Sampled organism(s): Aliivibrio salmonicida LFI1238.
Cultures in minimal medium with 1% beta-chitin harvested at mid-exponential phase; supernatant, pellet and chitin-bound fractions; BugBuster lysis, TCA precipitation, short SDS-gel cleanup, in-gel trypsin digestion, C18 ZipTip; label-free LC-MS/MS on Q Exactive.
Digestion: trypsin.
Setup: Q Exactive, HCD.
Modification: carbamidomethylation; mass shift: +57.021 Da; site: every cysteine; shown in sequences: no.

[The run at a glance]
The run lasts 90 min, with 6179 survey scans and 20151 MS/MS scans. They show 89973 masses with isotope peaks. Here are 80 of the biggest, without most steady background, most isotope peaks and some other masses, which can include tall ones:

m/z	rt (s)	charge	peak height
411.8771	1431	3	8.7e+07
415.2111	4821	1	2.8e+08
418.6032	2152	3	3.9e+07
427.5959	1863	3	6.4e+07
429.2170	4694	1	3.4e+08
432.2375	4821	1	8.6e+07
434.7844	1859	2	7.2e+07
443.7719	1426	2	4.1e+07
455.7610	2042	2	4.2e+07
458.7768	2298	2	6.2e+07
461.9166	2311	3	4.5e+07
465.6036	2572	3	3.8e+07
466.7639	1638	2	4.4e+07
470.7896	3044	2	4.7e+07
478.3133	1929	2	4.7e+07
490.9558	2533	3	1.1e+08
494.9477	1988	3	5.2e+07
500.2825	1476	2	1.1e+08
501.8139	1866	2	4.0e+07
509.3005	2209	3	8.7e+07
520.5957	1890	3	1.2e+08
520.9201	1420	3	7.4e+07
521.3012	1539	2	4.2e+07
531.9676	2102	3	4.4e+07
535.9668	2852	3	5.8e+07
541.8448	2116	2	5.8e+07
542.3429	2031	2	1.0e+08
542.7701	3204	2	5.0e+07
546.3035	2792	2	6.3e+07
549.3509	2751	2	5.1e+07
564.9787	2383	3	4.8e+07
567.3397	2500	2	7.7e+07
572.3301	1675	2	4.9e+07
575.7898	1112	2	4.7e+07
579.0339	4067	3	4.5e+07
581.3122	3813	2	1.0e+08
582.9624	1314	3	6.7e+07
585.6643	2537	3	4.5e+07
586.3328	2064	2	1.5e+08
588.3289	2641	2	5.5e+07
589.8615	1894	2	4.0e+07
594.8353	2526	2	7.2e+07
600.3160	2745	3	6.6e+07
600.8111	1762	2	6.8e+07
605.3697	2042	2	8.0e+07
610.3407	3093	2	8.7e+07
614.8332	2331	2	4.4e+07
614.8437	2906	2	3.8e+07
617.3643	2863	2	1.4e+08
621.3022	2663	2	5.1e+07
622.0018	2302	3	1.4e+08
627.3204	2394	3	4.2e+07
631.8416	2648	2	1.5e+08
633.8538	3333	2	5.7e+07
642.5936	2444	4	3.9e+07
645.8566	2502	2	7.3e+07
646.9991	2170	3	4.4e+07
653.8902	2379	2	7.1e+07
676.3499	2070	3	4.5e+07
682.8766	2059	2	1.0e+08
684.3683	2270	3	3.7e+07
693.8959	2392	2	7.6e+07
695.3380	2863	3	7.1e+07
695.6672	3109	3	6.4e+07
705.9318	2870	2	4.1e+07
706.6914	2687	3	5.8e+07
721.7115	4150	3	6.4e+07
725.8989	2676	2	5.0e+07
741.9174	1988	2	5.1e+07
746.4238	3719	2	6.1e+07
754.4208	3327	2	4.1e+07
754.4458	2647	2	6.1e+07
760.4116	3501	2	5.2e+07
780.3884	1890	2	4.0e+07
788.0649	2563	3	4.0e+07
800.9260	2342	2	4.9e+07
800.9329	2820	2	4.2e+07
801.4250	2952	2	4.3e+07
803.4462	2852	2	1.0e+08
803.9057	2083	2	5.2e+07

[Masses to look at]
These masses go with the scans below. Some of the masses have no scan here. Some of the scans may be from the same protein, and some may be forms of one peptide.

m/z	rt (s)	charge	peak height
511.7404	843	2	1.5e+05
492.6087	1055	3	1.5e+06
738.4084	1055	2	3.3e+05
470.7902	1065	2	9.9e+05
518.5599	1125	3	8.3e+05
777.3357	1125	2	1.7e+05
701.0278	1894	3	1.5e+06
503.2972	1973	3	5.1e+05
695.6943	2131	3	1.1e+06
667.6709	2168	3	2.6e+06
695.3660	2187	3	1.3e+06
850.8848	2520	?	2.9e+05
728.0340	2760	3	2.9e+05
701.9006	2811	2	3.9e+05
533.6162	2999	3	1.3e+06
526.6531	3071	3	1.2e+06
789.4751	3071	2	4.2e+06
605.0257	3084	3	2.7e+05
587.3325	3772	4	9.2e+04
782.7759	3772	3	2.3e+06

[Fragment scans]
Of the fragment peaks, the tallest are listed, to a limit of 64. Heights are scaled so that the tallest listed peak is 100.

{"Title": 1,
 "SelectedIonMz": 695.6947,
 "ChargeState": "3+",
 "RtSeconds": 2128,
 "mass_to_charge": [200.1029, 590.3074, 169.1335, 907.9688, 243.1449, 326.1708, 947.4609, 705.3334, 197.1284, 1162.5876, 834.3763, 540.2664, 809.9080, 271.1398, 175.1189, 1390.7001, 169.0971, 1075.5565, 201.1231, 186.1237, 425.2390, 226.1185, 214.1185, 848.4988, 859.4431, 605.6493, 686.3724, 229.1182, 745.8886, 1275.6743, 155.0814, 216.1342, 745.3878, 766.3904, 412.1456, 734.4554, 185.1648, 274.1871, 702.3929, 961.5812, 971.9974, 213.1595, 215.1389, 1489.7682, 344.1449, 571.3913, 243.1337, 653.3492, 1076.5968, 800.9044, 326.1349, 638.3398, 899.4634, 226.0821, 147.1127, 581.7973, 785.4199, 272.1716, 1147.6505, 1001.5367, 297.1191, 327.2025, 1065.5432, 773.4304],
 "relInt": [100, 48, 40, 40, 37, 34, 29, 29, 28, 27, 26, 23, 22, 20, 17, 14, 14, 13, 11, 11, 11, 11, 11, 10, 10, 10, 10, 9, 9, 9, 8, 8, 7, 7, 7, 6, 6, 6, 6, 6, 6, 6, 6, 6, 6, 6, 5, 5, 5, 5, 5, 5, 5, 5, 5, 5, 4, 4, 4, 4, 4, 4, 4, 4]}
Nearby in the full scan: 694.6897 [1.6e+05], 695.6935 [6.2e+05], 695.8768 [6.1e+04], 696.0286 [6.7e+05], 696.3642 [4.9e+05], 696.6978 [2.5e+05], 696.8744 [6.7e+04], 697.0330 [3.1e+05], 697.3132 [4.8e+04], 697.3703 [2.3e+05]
Match: AAGAPVEVDISKLEN[+0.9840]GQMVR (prob. 99%)
Protein: Ubiquinol-cytochrome c reductase iron-sulfur subunit (VSAL_I2662, B6ELJ3)
Fragment ions:
  169.0971 internal AP
  169.1335 internal PV-28
  175.1189 y1
  197.1284 internal PV
  200.1029 b3
  201.1231 internal IS
  215.1389 internal LE-28
  216.1342 internal SK
  226.1185 internal GAP
  229.1182 internal VE
  243.1337 internal LE
  243.1449 a4
  271.1398 b4
  274.1871 y2
  326.1349 internal EVD-18
  326.1708 internal PVE
  344.1449 internal EVD
  425.2390 internal PVEV
  540.2664 internal PVEVD
  581.7973 y10^2
  590.3074 y5
  638.3398 y11^2
  653.3492 internal PVEVDI
  705.3334 y6
  745.3878 y13^2
  745.8886 y13^2 iso1
  800.9044 y14-18^2
  809.9080 y14^2
  834.3763 y7
  859.4431 y15^2
  899.4634 y16-17^2
  907.9688 y16^2
  947.4609 y8
  971.9974 y18^2
  1075.5565 y9
  1162.5876 y10
  1275.6743 y11
  1390.7001 y12
  1489.7682 y13

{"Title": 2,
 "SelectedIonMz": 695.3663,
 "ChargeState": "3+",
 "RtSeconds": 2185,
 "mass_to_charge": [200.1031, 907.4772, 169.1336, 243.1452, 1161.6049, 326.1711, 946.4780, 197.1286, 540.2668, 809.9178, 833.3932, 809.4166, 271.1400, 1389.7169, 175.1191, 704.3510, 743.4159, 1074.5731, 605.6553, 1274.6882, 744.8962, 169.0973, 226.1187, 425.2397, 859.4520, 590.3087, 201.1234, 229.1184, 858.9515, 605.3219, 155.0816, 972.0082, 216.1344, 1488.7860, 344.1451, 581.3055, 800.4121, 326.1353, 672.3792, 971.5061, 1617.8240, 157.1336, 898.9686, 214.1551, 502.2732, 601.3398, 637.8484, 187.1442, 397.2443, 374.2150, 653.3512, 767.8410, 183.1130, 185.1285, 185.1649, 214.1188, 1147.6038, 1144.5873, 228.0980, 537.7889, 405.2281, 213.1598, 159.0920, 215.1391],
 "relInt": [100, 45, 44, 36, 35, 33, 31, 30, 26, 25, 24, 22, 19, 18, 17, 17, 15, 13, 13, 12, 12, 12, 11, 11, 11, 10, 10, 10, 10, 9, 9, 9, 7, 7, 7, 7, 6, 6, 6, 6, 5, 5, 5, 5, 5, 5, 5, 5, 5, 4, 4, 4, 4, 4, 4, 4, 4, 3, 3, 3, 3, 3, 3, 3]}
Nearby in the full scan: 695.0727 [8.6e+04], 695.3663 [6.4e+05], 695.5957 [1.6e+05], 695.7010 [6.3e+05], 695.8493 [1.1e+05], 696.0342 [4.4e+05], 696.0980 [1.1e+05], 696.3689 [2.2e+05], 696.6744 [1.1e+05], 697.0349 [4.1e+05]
Against scan 1, this peptide measures about 0.99 Da lighter. Shared peaks include scan 1's b3, b4, y1 and y5. Shifted by that mass: scan 1's y6 to 704.3510, y7 to 833.3932, y8 to 946.4780, y9 to 1074.5731, y10 to 1161.6049.
Match: AAGAPVEVDISKLENGQMVR (prob. 99%)
Protein: Ubiquinol-cytochrome c reductase iron-sulfur subunit (VSAL_I2662, B6ELJ3)
Fragment ions:
  169.0973 internal AP
  169.1336 internal PV-28
  175.1191 y1
  183.1130 internal IS-18
  197.1286 internal PV
  200.1031 b3
  201.1234 internal IS
  216.1344 internal SK
  226.1187 internal GAP
  229.1184 internal VE
  243.1452 a4
  271.1400 b4
  326.1353 internal EVD-18
  326.1711 internal PVE
  344.1451 internal EVD
  405.2281 y3
  425.2397 internal PVEV
  537.7889 y9^2
  540.2668 internal PVEVD
  581.3055 y10^2
  590.3087 y5
  637.8484 y11^2
  653.3512 internal PVEVDI
  704.3510 y6
  744.8962 y13^2
  800.4121 y14-18^2
  809.4166 y14^2
  809.9178 y14^2 iso1
  833.3932 y7
  858.9515 y15^2
  859.4520 y15^2 iso1
  898.9686 y16-17^2
  907.4772 y16^2
  946.4780 y8
  971.5061 y18^2
  972.0082 y18^2 iso1
  1074.5731 y9
  1144.5873 y10-17
  1161.6049 y10
  1274.6882 y11
  1389.7169 y12
  1488.7860 y13
  1617.8240 y14

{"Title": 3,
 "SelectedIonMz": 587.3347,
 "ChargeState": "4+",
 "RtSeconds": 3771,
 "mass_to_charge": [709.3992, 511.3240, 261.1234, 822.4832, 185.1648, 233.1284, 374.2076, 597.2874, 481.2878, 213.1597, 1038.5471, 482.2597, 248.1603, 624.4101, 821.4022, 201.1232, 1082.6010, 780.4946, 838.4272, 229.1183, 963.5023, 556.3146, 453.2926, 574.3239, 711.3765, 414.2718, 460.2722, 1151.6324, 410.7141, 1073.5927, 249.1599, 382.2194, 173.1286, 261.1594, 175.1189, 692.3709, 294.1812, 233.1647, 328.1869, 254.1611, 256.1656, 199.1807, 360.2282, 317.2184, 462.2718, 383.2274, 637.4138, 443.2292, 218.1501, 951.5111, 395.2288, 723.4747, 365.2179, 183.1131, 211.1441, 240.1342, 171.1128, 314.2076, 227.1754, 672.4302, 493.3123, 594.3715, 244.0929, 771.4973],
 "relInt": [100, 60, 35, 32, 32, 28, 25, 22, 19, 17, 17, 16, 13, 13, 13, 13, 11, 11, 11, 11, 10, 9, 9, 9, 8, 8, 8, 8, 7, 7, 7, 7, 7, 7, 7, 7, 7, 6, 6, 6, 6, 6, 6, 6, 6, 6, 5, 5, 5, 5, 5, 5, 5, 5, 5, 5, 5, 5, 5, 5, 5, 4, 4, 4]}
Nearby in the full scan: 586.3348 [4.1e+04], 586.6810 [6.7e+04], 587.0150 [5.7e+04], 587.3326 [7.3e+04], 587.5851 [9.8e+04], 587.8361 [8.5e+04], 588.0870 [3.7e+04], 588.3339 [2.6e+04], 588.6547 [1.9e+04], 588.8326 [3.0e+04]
Match: RPQVLDIPYLLSIQLDSFTK (prob. 99%)
Protein: DNA-directed RNA polymerase subunit beta (rpoB, B6ENR3)
Fragment ions:
  173.1286 internal LS-28
  183.1131 internal LS-18
  199.1807 internal LL-28
  201.1232 internal LS
  211.1441 internal IP
  227.1754 internal LL
  229.1183 internal LD
  233.1284 internal PY-28
  248.1603 y2
  254.1611 b2
  261.1234 internal PY
  314.2076 internal LLS
  328.1869 internal VLD
  374.2076 internal IPY
  382.2194 b3
  395.2288 y3
  410.7141 y7-18^2
  453.2926 a4
  460.2722 b8^2
  481.2878 b4
  482.2597 y4
  574.3239 internal PYLLS
  594.3715 b5
  597.2874 y5
  692.3709 b6-17
  709.3992 b6
  821.4022 y7-17
  822.4832 b7
  838.4272 y7
  951.5111 y8
  1038.5471 y9
  1082.6010 b9
  1151.6324 y10
Looks chimeric with: VIFLTADAFGVLPPVAK (3+, m/z 586.68): b2 213.1597, y2 218.1501, y3 317.2184, b3 360.2282, y4 414.2718, y5 511.3240, y6 624.4101, y7 723.4747, y8 780.4946

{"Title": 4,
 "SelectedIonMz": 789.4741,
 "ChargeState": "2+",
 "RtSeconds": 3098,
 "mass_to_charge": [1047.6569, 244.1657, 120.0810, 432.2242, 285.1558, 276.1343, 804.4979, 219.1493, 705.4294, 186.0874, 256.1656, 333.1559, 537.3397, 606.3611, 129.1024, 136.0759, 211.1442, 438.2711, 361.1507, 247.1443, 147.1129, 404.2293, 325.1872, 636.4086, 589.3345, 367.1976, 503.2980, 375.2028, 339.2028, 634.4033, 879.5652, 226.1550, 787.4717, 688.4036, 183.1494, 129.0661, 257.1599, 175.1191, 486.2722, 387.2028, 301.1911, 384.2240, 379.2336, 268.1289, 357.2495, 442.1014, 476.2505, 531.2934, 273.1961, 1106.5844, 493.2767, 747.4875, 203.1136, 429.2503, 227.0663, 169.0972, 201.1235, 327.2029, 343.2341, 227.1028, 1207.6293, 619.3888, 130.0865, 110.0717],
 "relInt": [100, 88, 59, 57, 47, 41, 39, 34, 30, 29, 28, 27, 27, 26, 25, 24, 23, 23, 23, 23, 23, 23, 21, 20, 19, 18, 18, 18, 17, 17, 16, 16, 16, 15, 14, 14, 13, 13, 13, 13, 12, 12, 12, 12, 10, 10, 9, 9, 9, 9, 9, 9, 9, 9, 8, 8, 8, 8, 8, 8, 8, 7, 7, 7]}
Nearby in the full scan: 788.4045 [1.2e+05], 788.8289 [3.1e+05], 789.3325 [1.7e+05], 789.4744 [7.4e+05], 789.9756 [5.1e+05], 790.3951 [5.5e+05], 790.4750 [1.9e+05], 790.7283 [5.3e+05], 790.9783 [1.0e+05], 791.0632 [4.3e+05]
Match: VFQGVPAPLNLVVPK (prob. 99%)
Protein: Ubiquinol-cytochrome c reductase iron-sulfur subunit (VSAL_I2662, B6ELJ3)
Fragment ions:
  120.0810 immonium F
  129.1024 y1-18
  130.0865 y1-17
  147.1129 y1
  219.1493 a2
  226.1550 y2-18
  244.1657 y2
  247.1443 b2
  285.1558 internal QGV
  325.1872 internal PLN
  327.2029 internal NLV
  333.1559 internal FQG
  343.2341 y3
  375.2028 b3
  379.2336 internal PAPL
  404.2293 a4
  432.2242 b4
  438.2711 internal PLNL
  493.2767 internal PAPLN
  503.2980 a5
  531.2934 b5
  537.3397 internal PLNLV
  606.3611 internal PAPLNL
  636.4086 internal PLNLVV
  879.5652 y8
  1047.6569 y10
Looks chimeric with: YPETAALVADMTDDEIFALKR (3+, m/z 790.40): y1 175.1191, y5 634.4033, y6 747.4875, y9 1106.5844, y10 1207.6293

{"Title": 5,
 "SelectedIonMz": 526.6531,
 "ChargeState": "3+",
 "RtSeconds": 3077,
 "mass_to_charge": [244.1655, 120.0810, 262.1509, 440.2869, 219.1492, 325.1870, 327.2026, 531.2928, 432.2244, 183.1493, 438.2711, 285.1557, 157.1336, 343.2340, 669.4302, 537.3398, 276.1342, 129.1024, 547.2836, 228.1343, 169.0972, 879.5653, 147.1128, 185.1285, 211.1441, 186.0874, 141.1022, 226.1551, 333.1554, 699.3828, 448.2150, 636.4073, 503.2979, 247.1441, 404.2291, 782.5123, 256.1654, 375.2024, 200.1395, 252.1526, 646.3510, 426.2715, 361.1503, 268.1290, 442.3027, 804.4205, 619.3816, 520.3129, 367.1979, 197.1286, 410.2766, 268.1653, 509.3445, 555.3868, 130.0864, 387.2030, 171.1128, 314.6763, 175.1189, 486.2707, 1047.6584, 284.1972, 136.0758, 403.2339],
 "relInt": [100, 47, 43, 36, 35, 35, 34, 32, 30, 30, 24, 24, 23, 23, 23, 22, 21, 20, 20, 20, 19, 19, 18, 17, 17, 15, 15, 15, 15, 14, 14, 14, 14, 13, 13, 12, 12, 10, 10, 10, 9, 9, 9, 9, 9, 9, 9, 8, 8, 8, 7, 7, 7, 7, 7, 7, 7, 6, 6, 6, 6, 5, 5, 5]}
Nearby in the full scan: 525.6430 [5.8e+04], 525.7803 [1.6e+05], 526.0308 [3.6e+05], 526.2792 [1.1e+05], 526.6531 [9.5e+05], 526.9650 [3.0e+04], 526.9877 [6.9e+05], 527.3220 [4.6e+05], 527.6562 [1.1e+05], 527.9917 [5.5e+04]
Same neutral mass as scan 4, at another charge and at about the same time. The peaks in common include that scan's b3, b4, b5, y1, y2, y3, y8 and y10.
Match: VFQGVPAPLNLVVPK (prob. 99%)
Protein: Ubiquinol-cytochrome c reductase iron-sulfur subunit (VSAL_I2662, B6ELJ3)
Fragment ions:
  120.0810 immonium F
  129.1024 y1-18
  130.0864 y1-17
  141.1022 internal PA-28
  147.1128 y1
  169.0972 internal PA
  183.1493 internal PL-28
  186.0874 internal QG
  197.1286 internal VP
  200.1395 internal LN-28
  211.1441 internal PL
  219.1492 a2
  226.1551 y2-18
  228.1343 internal LN
  244.1655 y2
  247.1441 b2
  268.1653 internal VPA
  276.1342 internal FQ
  285.1557 internal QGV
  325.1870 internal PLN
  327.2026 internal NLV
  333.1554 internal FQG
  343.2340 y3
  375.2024 b3
  404.2291 a4
  426.2715 internal NLVV
  432.2244 b4
  438.2711 internal PLNL
  440.2869 y8^2
  442.3027 y4
  503.2979 a5
  531.2928 b5
  537.3398 internal PLNLV
  555.3868 y5
  636.4073 internal PLNLVV
  669.4302 y6
  699.3828 b7
  782.5123 y7
  879.5653 y8
  1047.6584 y10

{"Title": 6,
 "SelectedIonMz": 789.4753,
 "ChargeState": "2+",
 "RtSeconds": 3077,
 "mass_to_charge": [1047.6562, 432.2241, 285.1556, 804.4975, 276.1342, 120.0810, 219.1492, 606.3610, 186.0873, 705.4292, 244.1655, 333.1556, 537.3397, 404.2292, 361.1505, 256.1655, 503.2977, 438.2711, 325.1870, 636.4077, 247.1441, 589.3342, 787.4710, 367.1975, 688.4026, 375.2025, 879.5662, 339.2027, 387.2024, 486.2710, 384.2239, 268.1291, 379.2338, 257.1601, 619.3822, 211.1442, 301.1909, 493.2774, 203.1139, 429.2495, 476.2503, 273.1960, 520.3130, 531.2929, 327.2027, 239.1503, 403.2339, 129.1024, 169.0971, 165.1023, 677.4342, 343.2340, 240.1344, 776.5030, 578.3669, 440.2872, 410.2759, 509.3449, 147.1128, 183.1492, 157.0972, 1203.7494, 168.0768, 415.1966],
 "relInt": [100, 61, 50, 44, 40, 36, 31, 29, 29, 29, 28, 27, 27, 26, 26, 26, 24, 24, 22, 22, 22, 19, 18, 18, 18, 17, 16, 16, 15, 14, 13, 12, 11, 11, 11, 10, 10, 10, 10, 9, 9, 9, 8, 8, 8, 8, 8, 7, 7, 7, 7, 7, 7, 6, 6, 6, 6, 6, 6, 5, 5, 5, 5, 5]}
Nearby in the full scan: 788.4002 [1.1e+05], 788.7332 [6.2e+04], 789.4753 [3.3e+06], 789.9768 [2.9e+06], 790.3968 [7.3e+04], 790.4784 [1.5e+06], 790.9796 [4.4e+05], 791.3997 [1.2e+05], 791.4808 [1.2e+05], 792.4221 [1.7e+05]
Same neutral mass as scan 5, in a different charge state and at about the same time. The peaks in common include scan 5's b4, b5, y1, y2, y3, y8, y8^2 and y10.
Match: VFQGVPAPLNLVVPK (prob. 99%)
Protein: Ubiquinol-cytochrome c reductase iron-sulfur subunit (VSAL_I2662, B6ELJ3)
Fragment ions:
  120.0810 immonium F
  129.1024 y1-18
  147.1128 y1
  219.1492 a2
  244.1655 y2
  247.1441 b2
  285.1556 internal QGV
  325.1870 internal PLN
  327.2027 internal NLV
  333.1556 internal FQG
  343.2340 y3
  375.2025 b3
  379.2338 internal PAPL
  404.2292 a4
  415.1966 b4-17
  432.2241 b4
  438.2711 internal PLNL
  440.2872 y8^2
  493.2774 internal PAPLN
  503.2977 a5
  531.2929 b5
  537.3397 internal PLNLV
  606.3610 internal PAPLNL
  636.4077 internal PLNLVV
  879.5662 y8
  1047.6562 y10
  1203.7494 y12

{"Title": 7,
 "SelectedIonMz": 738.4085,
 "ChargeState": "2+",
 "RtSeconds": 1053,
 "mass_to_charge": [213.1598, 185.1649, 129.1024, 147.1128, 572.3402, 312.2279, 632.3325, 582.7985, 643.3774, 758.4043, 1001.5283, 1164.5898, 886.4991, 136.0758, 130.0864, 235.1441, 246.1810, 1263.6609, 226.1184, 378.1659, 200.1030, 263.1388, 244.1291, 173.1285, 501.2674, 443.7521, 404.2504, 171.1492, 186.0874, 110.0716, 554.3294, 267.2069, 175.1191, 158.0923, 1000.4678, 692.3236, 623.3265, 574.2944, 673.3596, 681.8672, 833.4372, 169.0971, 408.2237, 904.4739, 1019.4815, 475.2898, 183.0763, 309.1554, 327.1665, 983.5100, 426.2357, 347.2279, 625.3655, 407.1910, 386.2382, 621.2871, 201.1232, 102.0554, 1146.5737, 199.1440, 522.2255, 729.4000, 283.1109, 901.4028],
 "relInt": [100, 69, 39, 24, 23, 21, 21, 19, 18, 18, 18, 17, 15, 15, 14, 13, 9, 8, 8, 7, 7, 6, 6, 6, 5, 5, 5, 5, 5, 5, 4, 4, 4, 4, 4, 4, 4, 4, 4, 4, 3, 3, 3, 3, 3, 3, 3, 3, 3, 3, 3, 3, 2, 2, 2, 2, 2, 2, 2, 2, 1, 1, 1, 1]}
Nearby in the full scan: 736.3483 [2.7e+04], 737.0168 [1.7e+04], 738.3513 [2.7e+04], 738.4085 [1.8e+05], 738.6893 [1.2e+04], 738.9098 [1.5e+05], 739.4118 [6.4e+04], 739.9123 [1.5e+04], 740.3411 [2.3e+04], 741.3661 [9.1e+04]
Match: LVVYDKDAPAGTVK (prob. 99%)
Protein: DNA-directed RNA polymerase subunit beta (rpoB, B6ENR3)
Fragment ions:
  129.1024 y1-18
  130.0864 y1-17
  136.0758 immonium Y
  147.1128 y1
  169.0971 internal AP
  171.1492 internal VV-28
  173.1285 internal TV-28
  185.1649 a2
  199.1440 internal VV
  201.1232 internal TV
  213.1598 b2
  226.1184 internal PAG
  235.1441 internal VY-28
  244.1291 internal DK
  246.1810 y2
  263.1388 internal VY
  312.2279 b3
  327.1665 internal PAGT
  347.2279 y3
  378.1659 internal VYD
  386.2382 y4-18
  404.2504 y4
  407.1910 internal YDK
  426.2357 internal PAGTV
  443.7521 y9^2
  475.2898 b4
  501.2674 b9^2
  554.3294 y6-18
  572.3402 y6
  582.7985 y11^2
  623.3265 y12-18^2
  625.3655 y7-18
  632.3325 y12^2
  643.3774 y7
  673.3596 y13-17^2
  681.8672 y13^2
  729.4000 p-18^2
  758.4043 y8
  833.4372 b7
  886.4991 y9
  904.4739 b8
  1001.5283 b9
  1146.5737 y11-18
  1164.5898 y11
  1263.6609 y12

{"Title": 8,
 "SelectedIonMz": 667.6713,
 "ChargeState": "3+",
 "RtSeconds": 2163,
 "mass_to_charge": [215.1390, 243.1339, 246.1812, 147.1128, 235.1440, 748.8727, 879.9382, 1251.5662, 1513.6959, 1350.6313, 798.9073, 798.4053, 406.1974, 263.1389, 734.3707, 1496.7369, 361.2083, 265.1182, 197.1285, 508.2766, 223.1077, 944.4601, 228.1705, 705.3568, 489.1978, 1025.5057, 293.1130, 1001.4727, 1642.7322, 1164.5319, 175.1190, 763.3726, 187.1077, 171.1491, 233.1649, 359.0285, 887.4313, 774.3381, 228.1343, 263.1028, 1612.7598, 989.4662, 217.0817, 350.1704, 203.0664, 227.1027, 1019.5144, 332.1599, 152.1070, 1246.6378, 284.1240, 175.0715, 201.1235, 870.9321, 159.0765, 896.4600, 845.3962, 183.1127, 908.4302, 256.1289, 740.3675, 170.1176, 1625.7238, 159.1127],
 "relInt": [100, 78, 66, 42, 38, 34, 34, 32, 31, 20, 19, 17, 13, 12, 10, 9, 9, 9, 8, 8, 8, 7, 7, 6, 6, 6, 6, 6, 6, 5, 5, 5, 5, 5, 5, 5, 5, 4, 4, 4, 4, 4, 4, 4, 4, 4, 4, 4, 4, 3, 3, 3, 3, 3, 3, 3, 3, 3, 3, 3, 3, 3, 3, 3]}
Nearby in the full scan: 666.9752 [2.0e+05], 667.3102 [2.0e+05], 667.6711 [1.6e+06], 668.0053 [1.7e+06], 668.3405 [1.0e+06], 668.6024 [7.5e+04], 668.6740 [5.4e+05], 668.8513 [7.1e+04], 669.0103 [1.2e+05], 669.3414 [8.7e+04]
Match: LEYVSYNLREPEFDVK (prob. 99%)
Protein: DNA-directed RNA polymerase subunit beta (rpoB, B6ENR3)
Fragment ions:
  147.1128 y1
  159.1127 internal VS-28
  187.1077 internal VS
  215.1390 a2
  227.1027 internal EP
  228.1343 internal NL
  228.1705 y2-18
  235.1440 internal YV-28
  243.1339 b2
  246.1812 y2
  263.1028 internal FD
  263.1389 internal YV
  265.1182 internal EY-28
  293.1130 internal EY
  332.1599 internal YVS-18
  350.1704 internal YVS
  361.2083 y3
  406.1974 b3
  489.1978 internal PEFD
  508.2766 y4
  705.3568 y11^2
  734.3707 y6
  748.8727 y12^2
  798.4053 y13^2
  798.9073 y13^2 iso1
  845.3962 y7-18
  870.9321 y14-18^2
  879.9382 y14^2
  944.4601 y15^2
  1019.5144 y8
  1246.6378 y10
  1496.7369 y12

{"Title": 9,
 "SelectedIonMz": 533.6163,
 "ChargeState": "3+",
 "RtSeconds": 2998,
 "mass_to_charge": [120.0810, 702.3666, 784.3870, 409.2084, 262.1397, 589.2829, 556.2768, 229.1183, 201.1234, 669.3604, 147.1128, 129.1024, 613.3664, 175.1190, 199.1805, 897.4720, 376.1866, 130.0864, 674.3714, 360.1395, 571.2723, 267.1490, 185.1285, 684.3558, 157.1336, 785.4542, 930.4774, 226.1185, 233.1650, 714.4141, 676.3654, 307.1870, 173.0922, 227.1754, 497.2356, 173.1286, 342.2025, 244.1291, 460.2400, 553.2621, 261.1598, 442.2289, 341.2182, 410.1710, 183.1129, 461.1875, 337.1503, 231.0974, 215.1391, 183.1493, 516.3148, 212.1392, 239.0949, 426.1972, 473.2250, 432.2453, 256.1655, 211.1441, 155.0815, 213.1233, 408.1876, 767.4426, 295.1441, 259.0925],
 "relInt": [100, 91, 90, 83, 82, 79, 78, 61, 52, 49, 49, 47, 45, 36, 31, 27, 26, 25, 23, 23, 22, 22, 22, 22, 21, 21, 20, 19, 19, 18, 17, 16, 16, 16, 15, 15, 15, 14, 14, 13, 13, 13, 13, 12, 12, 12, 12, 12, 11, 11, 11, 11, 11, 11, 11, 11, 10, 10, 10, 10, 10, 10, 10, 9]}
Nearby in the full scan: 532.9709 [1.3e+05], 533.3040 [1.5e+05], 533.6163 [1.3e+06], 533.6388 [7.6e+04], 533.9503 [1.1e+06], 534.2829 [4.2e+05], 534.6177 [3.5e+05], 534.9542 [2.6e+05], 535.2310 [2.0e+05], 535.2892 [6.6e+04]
Match: KTTEEILDLFFDK (prob. 99%)
Protein: DNA-directed RNA polymerase subunit beta (rpoB, B6ENR3)
Fragment ions:
  120.0810 immonium F
  129.1024 y1-18
  130.0864 y1-17
  147.1128 y1
  199.1805 internal IL-28
  201.1234 internal LD-28
  212.1392 b2-18
  213.1233 b2-17
  227.1754 internal IL
  229.1183 internal LD
  231.0974 internal TE
  233.1650 internal LF-28
  244.1291 y2-18
  259.0925 internal EE
  261.1598 internal LF
  262.1397 y2
  295.1441 b5^2
  342.2025 internal ILD
  360.1395 internal TEE
  376.1866 internal DLF
  409.2084 y3
  410.1710 internal FFD
  432.2453 a4
  442.2289 b4-18
  460.2400 b4
  461.1875 internal TTEE
  473.2250 internal TEEI
  556.2768 y4
  571.2723 b5-18
  589.2829 b5
  669.3604 y5
  674.3714 a6
  684.3558 b6-18
  702.3666 b6
  784.3870 y6
  897.4720 y7
  930.4774 b8
Looks chimeric with: EAATAALAIATPLLDR (3+, m/z 532.97): y1 175.1190, y4 516.3148, y5 613.3664, y6 714.4141, y7 785.4542

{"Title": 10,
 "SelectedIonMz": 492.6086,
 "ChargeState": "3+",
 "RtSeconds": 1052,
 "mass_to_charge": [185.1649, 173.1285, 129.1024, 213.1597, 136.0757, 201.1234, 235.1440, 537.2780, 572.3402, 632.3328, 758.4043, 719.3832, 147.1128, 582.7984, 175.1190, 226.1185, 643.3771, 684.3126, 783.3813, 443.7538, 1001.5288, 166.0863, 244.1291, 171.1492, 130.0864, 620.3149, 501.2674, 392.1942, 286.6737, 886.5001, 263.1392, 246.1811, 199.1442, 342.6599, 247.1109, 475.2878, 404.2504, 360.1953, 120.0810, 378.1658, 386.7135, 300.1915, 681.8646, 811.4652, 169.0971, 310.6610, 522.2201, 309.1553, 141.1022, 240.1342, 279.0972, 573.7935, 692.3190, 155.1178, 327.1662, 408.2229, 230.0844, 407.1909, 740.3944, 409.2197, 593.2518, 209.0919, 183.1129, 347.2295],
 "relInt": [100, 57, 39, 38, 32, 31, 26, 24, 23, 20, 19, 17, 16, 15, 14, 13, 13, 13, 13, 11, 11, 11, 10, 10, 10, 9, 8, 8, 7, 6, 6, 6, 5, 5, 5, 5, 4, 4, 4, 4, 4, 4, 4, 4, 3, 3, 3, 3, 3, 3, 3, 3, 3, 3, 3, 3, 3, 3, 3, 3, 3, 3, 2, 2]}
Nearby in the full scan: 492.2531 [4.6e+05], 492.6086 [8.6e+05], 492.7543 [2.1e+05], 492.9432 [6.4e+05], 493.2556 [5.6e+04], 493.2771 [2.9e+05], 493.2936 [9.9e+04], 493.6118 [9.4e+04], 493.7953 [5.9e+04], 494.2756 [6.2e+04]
The same neutral mass as scan 7, in a different charge state and at about the same time. The peaks in common include that scan's y6, y7, y8, y9, y9^2, y11^2, y12^2 and y13^2.
Match: LVVYDKDAPAGTVK (prob. 99%)
Protein: DNA-directed RNA polymerase subunit beta (rpoB, B6ENR3)
Fragment ions:
  129.1024 y1-18
  130.0864 y1-17
  136.0757 immonium Y
  141.1022 internal AP-28
  147.1128 y1
  169.0971 internal AP
  171.1492 internal VV-28
  185.1649 a2
  199.1442 internal VV
  213.1597 b2
  226.1185 internal PAG
  235.1440 internal VY-28
  240.1342 internal APA
  244.1291 internal DK
  246.1811 y2
  263.1392 internal VY
  279.0972 internal YD
  286.6737 y6^2
  327.1662 internal PAGT
  347.2295 y3
  378.1658 internal VYD
  404.2504 y4
  407.1909 internal YDK
  408.2229 b7-18^2
  443.7538 y9^2
  475.2878 b4
  501.2674 b9^2
  522.2201 internal YDKD
  572.3402 y6
  573.7935 y11-18^2
  582.7984 y11^2
  632.3328 y12^2
  643.3771 y7
  681.8646 y13^2
  740.3944 y8-18
  758.4043 y8
  886.5001 y9
  1001.5288 b9
Looks chimeric with: TVVM[+15.9949]GASFR (2+, m/z 492.25): y1 175.1190, b2 201.1234, b3 300.1915, y3 409.2197, y5 537.2780, y6 684.3126, y7 783.3813

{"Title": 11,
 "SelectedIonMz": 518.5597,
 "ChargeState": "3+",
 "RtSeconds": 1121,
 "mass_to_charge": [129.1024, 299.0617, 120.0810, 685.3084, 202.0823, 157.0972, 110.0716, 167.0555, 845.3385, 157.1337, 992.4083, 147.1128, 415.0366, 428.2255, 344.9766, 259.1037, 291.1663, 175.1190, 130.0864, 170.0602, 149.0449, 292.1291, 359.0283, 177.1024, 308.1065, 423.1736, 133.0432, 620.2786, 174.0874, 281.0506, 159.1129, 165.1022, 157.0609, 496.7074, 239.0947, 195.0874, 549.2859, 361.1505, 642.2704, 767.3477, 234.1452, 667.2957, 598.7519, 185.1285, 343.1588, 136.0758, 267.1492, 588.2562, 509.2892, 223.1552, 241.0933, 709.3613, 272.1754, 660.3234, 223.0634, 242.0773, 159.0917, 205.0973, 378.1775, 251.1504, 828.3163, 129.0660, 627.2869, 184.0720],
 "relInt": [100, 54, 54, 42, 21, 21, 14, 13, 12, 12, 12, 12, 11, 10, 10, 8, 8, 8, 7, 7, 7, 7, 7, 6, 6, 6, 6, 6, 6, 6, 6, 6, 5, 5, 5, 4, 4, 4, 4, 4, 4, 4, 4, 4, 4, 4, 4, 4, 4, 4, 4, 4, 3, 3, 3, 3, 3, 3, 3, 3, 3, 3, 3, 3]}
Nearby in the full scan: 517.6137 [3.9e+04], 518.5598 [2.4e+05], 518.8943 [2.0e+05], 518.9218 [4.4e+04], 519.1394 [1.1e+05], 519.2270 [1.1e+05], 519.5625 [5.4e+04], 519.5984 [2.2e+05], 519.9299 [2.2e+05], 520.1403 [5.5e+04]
Match: GVNSGFFCPCHGSK (prob. 99%)
Protein: Ubiquinol-cytochrome c reductase iron-sulfur subunit (VSAL_I2662, B6ELJ3)
Fragment ions:
  110.0716 immonium H
  120.0810 immonium F
  129.1024 a2
  130.0864 y1-17
  133.0432 immonium C(cam)
  147.1128 y1
  157.0972 b2
  174.0874 internal NS-28
  177.1024 internal GF-28
  184.0720 internal NS-18
  195.0874 internal HG
  202.0823 internal NS
  205.0973 internal GF
  234.1452 y2
  241.0933 internal NSG-18
  259.1037 internal NSG
  291.1663 y3
  292.1291 internal SGF
  308.1065 internal FC
  343.1588 y6^2
  423.1736 y7^2
  428.2255 y4
  496.7074 y8^2
  588.2562 y5
  598.7519 y10^2
  642.2704 y11^2
  667.2957 y6-18
  685.3084 y6
  828.3163 y7-17
  845.3385 y7
  992.4083 y8

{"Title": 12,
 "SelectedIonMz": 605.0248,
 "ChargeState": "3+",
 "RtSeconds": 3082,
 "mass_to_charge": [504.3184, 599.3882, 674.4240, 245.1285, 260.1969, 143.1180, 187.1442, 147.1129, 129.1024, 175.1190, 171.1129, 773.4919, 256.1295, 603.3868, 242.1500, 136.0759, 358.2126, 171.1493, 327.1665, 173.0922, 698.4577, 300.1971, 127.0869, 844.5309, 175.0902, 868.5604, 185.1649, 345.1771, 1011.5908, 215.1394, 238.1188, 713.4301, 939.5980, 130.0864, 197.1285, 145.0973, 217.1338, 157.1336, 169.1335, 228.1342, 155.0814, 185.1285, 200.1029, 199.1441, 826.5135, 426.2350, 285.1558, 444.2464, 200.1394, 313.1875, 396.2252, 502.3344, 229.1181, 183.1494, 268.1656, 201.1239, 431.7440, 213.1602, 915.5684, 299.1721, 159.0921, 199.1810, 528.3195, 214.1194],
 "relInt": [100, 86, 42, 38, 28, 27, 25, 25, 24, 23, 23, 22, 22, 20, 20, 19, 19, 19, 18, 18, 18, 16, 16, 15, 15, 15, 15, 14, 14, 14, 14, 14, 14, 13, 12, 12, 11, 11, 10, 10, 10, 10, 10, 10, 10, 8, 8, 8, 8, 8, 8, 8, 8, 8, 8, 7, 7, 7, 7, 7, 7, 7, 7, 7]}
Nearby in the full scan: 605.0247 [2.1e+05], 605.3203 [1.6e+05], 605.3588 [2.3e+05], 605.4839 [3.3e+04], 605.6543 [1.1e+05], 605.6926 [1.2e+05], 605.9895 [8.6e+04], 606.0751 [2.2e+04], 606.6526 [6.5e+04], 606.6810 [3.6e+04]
Match: ATTAVVGGLGAAAVAVPFIK (prob. 99%)
Protein: Ubiquinol-cytochrome c reductase iron-sulfur subunit (VSAL_I2662, B6ELJ3)
Fragment ions:
  129.1024 y1-18
  130.0864 y1-17
  145.0973 a2
  147.1129 y1
  155.0814 b2-18
  173.0922 b2
  200.1029 internal GAA
  214.1194 internal VGG
  228.1342 internal GGL
  242.1500 internal LGA
  256.1295 b3-18
  260.1969 y2
  268.1656 internal AVP
  285.1558 internal GGLG
  299.1721 internal GLGA
  313.1875 internal VVGG
  327.1665 b4-18
  345.1771 b4
  358.2126 internal PFI
  426.2350 b5-18
  444.2464 b5
  504.3184 y4
  603.3868 y5
  674.4240 y6
  773.4919 y7
  844.5309 y8
  915.5684 y9

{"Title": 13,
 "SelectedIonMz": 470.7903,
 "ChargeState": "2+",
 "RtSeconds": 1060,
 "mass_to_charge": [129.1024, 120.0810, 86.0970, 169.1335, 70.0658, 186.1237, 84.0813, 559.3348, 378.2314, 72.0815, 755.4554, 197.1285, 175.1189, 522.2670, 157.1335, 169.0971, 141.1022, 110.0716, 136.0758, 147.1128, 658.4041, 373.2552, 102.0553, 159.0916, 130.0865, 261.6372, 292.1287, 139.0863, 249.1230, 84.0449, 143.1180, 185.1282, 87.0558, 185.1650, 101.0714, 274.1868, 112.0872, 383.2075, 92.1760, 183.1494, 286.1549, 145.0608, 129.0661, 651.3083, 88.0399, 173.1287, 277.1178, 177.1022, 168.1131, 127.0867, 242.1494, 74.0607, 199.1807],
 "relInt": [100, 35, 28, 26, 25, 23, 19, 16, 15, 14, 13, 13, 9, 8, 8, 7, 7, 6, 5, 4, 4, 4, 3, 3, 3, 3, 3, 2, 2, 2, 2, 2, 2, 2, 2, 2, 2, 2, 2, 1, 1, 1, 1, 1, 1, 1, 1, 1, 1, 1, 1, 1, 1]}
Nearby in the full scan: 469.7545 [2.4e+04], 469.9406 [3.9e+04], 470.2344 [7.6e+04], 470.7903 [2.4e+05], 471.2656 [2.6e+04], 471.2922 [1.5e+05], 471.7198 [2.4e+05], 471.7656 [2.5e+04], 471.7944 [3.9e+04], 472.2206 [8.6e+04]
Match: GKPVWVVR (prob. 99%)
Protein: Ubiquinol-cytochrome c reductase iron-sulfur subunit (VSAL_I2662, B6ELJ3)
Fragment ions:
  70.0658 immonium P
  72.0815 immonium V
  84.0813 immonium K-17
  112.0872 immonium R-17
  159.0916 immonium W
  168.1131 b2-18
  169.0971 b2-17
  175.1189 y1
  186.1237 b2
  274.1868 y2
  373.2552 y3
  378.2314 y6^2
  383.2075 internal PVW
  559.3348 y4
  658.4041 y5
  755.4554 y6

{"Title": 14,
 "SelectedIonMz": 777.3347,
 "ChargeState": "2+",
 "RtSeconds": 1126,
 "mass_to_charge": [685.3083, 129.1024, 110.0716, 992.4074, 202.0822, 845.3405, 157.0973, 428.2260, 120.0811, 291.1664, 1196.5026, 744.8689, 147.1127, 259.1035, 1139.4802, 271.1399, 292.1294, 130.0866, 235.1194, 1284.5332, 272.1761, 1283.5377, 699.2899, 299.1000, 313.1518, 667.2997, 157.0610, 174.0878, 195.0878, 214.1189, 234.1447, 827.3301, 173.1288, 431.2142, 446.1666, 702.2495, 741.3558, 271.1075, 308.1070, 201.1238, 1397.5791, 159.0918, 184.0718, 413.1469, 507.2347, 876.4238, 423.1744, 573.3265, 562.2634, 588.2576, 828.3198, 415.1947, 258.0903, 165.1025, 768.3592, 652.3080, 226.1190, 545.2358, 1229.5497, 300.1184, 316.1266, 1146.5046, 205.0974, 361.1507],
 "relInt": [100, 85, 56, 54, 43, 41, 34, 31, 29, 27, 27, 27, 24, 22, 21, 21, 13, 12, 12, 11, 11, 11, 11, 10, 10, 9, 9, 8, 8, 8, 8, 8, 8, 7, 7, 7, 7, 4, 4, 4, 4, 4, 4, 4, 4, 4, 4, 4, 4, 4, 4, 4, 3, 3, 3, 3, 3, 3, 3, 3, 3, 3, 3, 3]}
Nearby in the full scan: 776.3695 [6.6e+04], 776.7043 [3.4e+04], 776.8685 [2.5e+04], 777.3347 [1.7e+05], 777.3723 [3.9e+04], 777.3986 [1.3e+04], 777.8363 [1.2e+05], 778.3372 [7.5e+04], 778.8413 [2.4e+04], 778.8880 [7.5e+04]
Same neutral mass as scan 11, at another charge and at about the same time. Recurring here: scan 11's y2, y3, y4, y5, y6, y7, y7^2 and y8.
Match: GVNSGFFCPCHGSK (prob. 99%)
Protein: Ubiquinol-cytochrome c reductase iron-sulfur subunit (VSAL_I2662, B6ELJ3)
Fragment ions:
  110.0716 immonium H
  120.0811 immonium F
  129.1024 a2
  130.0866 y1-17
  147.1127 y1
  157.0973 b2
  174.0878 internal NS-28
  184.0718 internal NS-18
  195.0878 internal HG
  202.0822 internal NS
  205.0974 internal GF
  214.1189 internal VN
  234.1447 y2
  258.0903 internal CP
  259.1035 internal NSG
  271.1399 b3
  291.1664 y3
  292.1294 internal SGF
  308.1070 internal FC
  415.1947 b5
  423.1744 y7^2
  428.2260 y4
  545.2358 b6-17
  562.2634 b6
  588.2576 y5
  667.2997 y6-18
  685.3083 y6
  699.2899 y12^2
  827.3301 y7-18
  828.3198 y7-17
  845.3405 y7
  992.4074 y8
  1139.4802 y9
  1196.5026 y10
  1283.5377 y11
  1284.5332 y11 iso1
  1397.5791 y12

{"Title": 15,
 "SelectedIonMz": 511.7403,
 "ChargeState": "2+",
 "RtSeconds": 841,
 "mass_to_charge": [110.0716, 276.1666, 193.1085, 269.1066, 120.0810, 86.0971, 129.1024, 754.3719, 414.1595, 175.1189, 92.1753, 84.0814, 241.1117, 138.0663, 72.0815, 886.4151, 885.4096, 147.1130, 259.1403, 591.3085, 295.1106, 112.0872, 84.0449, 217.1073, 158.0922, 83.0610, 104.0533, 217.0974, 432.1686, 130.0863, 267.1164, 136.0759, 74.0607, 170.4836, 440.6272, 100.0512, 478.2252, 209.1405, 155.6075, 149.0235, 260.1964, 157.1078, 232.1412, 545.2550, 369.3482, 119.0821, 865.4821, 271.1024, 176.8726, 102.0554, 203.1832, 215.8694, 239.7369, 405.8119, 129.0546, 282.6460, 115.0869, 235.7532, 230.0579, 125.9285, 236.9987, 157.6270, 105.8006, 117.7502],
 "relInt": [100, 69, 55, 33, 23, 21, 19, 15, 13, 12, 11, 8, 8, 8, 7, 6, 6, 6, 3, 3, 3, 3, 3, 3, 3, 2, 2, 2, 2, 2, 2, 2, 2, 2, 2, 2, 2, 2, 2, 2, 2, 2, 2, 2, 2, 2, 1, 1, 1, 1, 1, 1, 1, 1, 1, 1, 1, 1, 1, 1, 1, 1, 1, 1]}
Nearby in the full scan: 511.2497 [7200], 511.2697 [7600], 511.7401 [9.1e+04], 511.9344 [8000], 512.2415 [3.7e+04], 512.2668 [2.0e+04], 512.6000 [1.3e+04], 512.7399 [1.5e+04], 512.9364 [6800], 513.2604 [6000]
Match: HMYLSDTR (prob. 99%)
Protein: Ubiquinol-cytochrome c reductase iron-sulfur subunit (VSAL_I2662, B6ELJ3)
Fragment ions:
  74.0607 immonium T
  86.0971 immonium L/I
  104.0533 immonium M
  110.0716 immonium H
  112.0872 immonium R-17
  136.0759 immonium Y
  157.1078 y1-18
  158.0922 y1-17
  175.1189 y1
  241.1117 a2
  259.1403 y2-17
  267.1164 internal MY-28
  269.1066 b2
  276.1666 y2
  295.1106 internal MY
  414.1595 b3-18
  432.1686 b3
  478.2252 y4
  545.2550 b4
  591.3085 y5
  754.3719 y6
  885.4096 y7
  886.4151 y7 iso1

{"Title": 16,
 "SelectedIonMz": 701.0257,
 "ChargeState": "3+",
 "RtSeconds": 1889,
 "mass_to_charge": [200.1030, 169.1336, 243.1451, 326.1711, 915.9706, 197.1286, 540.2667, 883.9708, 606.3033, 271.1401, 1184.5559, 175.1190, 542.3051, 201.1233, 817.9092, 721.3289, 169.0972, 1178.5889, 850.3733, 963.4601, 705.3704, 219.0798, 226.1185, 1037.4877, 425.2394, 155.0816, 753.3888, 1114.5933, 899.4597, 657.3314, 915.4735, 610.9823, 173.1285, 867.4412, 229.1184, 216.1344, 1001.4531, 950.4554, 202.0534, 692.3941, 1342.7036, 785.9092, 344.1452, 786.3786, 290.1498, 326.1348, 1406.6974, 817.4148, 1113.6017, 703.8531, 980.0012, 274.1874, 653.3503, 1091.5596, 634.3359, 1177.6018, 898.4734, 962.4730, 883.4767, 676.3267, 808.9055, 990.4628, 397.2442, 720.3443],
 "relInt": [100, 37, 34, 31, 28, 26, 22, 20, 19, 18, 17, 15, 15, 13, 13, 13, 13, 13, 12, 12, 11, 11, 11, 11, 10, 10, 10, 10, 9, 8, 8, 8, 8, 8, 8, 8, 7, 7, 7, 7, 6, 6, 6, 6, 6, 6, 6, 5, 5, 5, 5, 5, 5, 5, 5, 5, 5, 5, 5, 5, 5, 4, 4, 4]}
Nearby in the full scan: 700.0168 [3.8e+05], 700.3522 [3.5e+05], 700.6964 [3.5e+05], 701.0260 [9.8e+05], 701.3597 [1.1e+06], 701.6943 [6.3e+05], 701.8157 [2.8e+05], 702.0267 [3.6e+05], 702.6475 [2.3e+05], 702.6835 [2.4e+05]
Compared with scan 1, this peptide measures about 15.99 Da heavier. Shared peaks include that scan's b3, b4, y1 and y2. Moved by the same mass: that scan's y5 to 606.3033, y6 to 721.3289, y7 to 850.3733, y8 to 963.4601, y9 to 1091.5596.
Match: AAGAPVEVDISKLEN[+0.9840]GQM[+15.9949]VR (prob. 98%)
Protein: Ubiquinol-cytochrome c reductase iron-sulfur subunit (VSAL_I2662, B6ELJ3)
Fragment ions:
  175.1190 y1
  200.1030 b3
  226.1185 internal GAP
  243.1451 a4
  271.1401 b4
  274.1874 y2
  326.1348 internal EVD-18
  326.1711 internal PVE
  344.1452 internal EVD
  425.2394 internal PVEV
  540.2667 internal PVEVD
  542.3051 y5-64
  606.3033 y5
  653.3503 internal PVEVDI
  657.3314 y6-64
  703.8531 y12^2
  721.3289 y6
  753.3888 y13^2
  785.9092 y14-64^2
  786.3786 y7-64
  808.9055 y14-18^2
  817.9092 y14^2
  850.3733 y7
  867.4412 y15^2
  883.9708 y16-64^2
  899.4597 y8-64
  915.9706 y16^2
  963.4601 y8
  980.0012 y18^2
  1091.5596 y9
  1114.5933 y10-64
  1178.5889 y10
  1342.7036 y12-64
  1406.6974 y12

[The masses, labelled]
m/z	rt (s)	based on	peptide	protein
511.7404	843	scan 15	HMYLSDTR	Ubiquinol-cytochrome c reductase iron-sulfur subunit (B6ELJ3)
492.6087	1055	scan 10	LVVYDKDAPAGTVK	rpoB
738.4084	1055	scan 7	LVVYDKDAPAGTVK	rpoB
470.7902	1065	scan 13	GKPVWVVR	Ubiquinol-cytochrome c reductase iron-sulfur subunit (B6ELJ3)
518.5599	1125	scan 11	GVNSGFFCPCHGSK	Ubiquinol-cytochrome c reductase iron-sulfur subunit (B6ELJ3)
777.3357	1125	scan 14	GVNSGFFCPCHGSK	Ubiquinol-cytochrome c reductase iron-sulfur subunit (B6ELJ3)
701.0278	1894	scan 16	AAGAPVEVDISKLEN[+0.9840]GQM[+15.9949]VR	Ubiquinol-cytochrome c reductase iron-sulfur subunit (B6ELJ3)
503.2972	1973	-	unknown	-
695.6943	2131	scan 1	AAGAPVEVDISKLEN[+0.9840]GQMVR	Ubiquinol-cytochrome c reductase iron-sulfur subunit (B6ELJ3)
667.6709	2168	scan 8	LEYVSYNLREPEFDVK	rpoB
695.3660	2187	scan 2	AAGAPVEVDISKLENGQMVR	Ubiquinol-cytochrome c reductase iron-sulfur subunit (B6ELJ3)
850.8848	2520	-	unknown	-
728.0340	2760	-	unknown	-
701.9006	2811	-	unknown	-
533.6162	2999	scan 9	KTTEEILDLFFDK	rpoB
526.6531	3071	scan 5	VFQGVPAPLNLVVPK	Ubiquinol-cytochrome c reductase iron-sulfur subunit (B6ELJ3)
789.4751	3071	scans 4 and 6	VFQGVPAPLNLVVPK	Ubiquinol-cytochrome c reductase iron-sulfur subunit (B6ELJ3)
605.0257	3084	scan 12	ATTAVVGGLGAAAVAVPFIK	Ubiquinol-cytochrome c reductase iron-sulfur subunit (B6ELJ3)
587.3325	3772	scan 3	RPQVLDIPYLLSIQLDSFTK	rpoB
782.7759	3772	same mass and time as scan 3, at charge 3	RPQVLDIPYLLSIQLDSFTK	rpoB

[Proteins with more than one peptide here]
- Scans 1, 2, 4, 5, 6, 11, 12, 13, 14, 15 and 16: 6 peptides of Ubiquinol-cytochrome c reductase iron-sulfur subunit (VSAL_I2662, B6ELJ3). These scans cover residues 21-40, 50-69, 74-81, 149-162 and 169-191 of its 202 residues.
- Scans 3, 7, 8, 9 and 10: 4 peptides of DNA-directed RNA polymerase subunit beta (rpoB, B6ENR3). These scans cover residues 18-37, 68-83, 102-115 and 215-227 of its 1342 residues.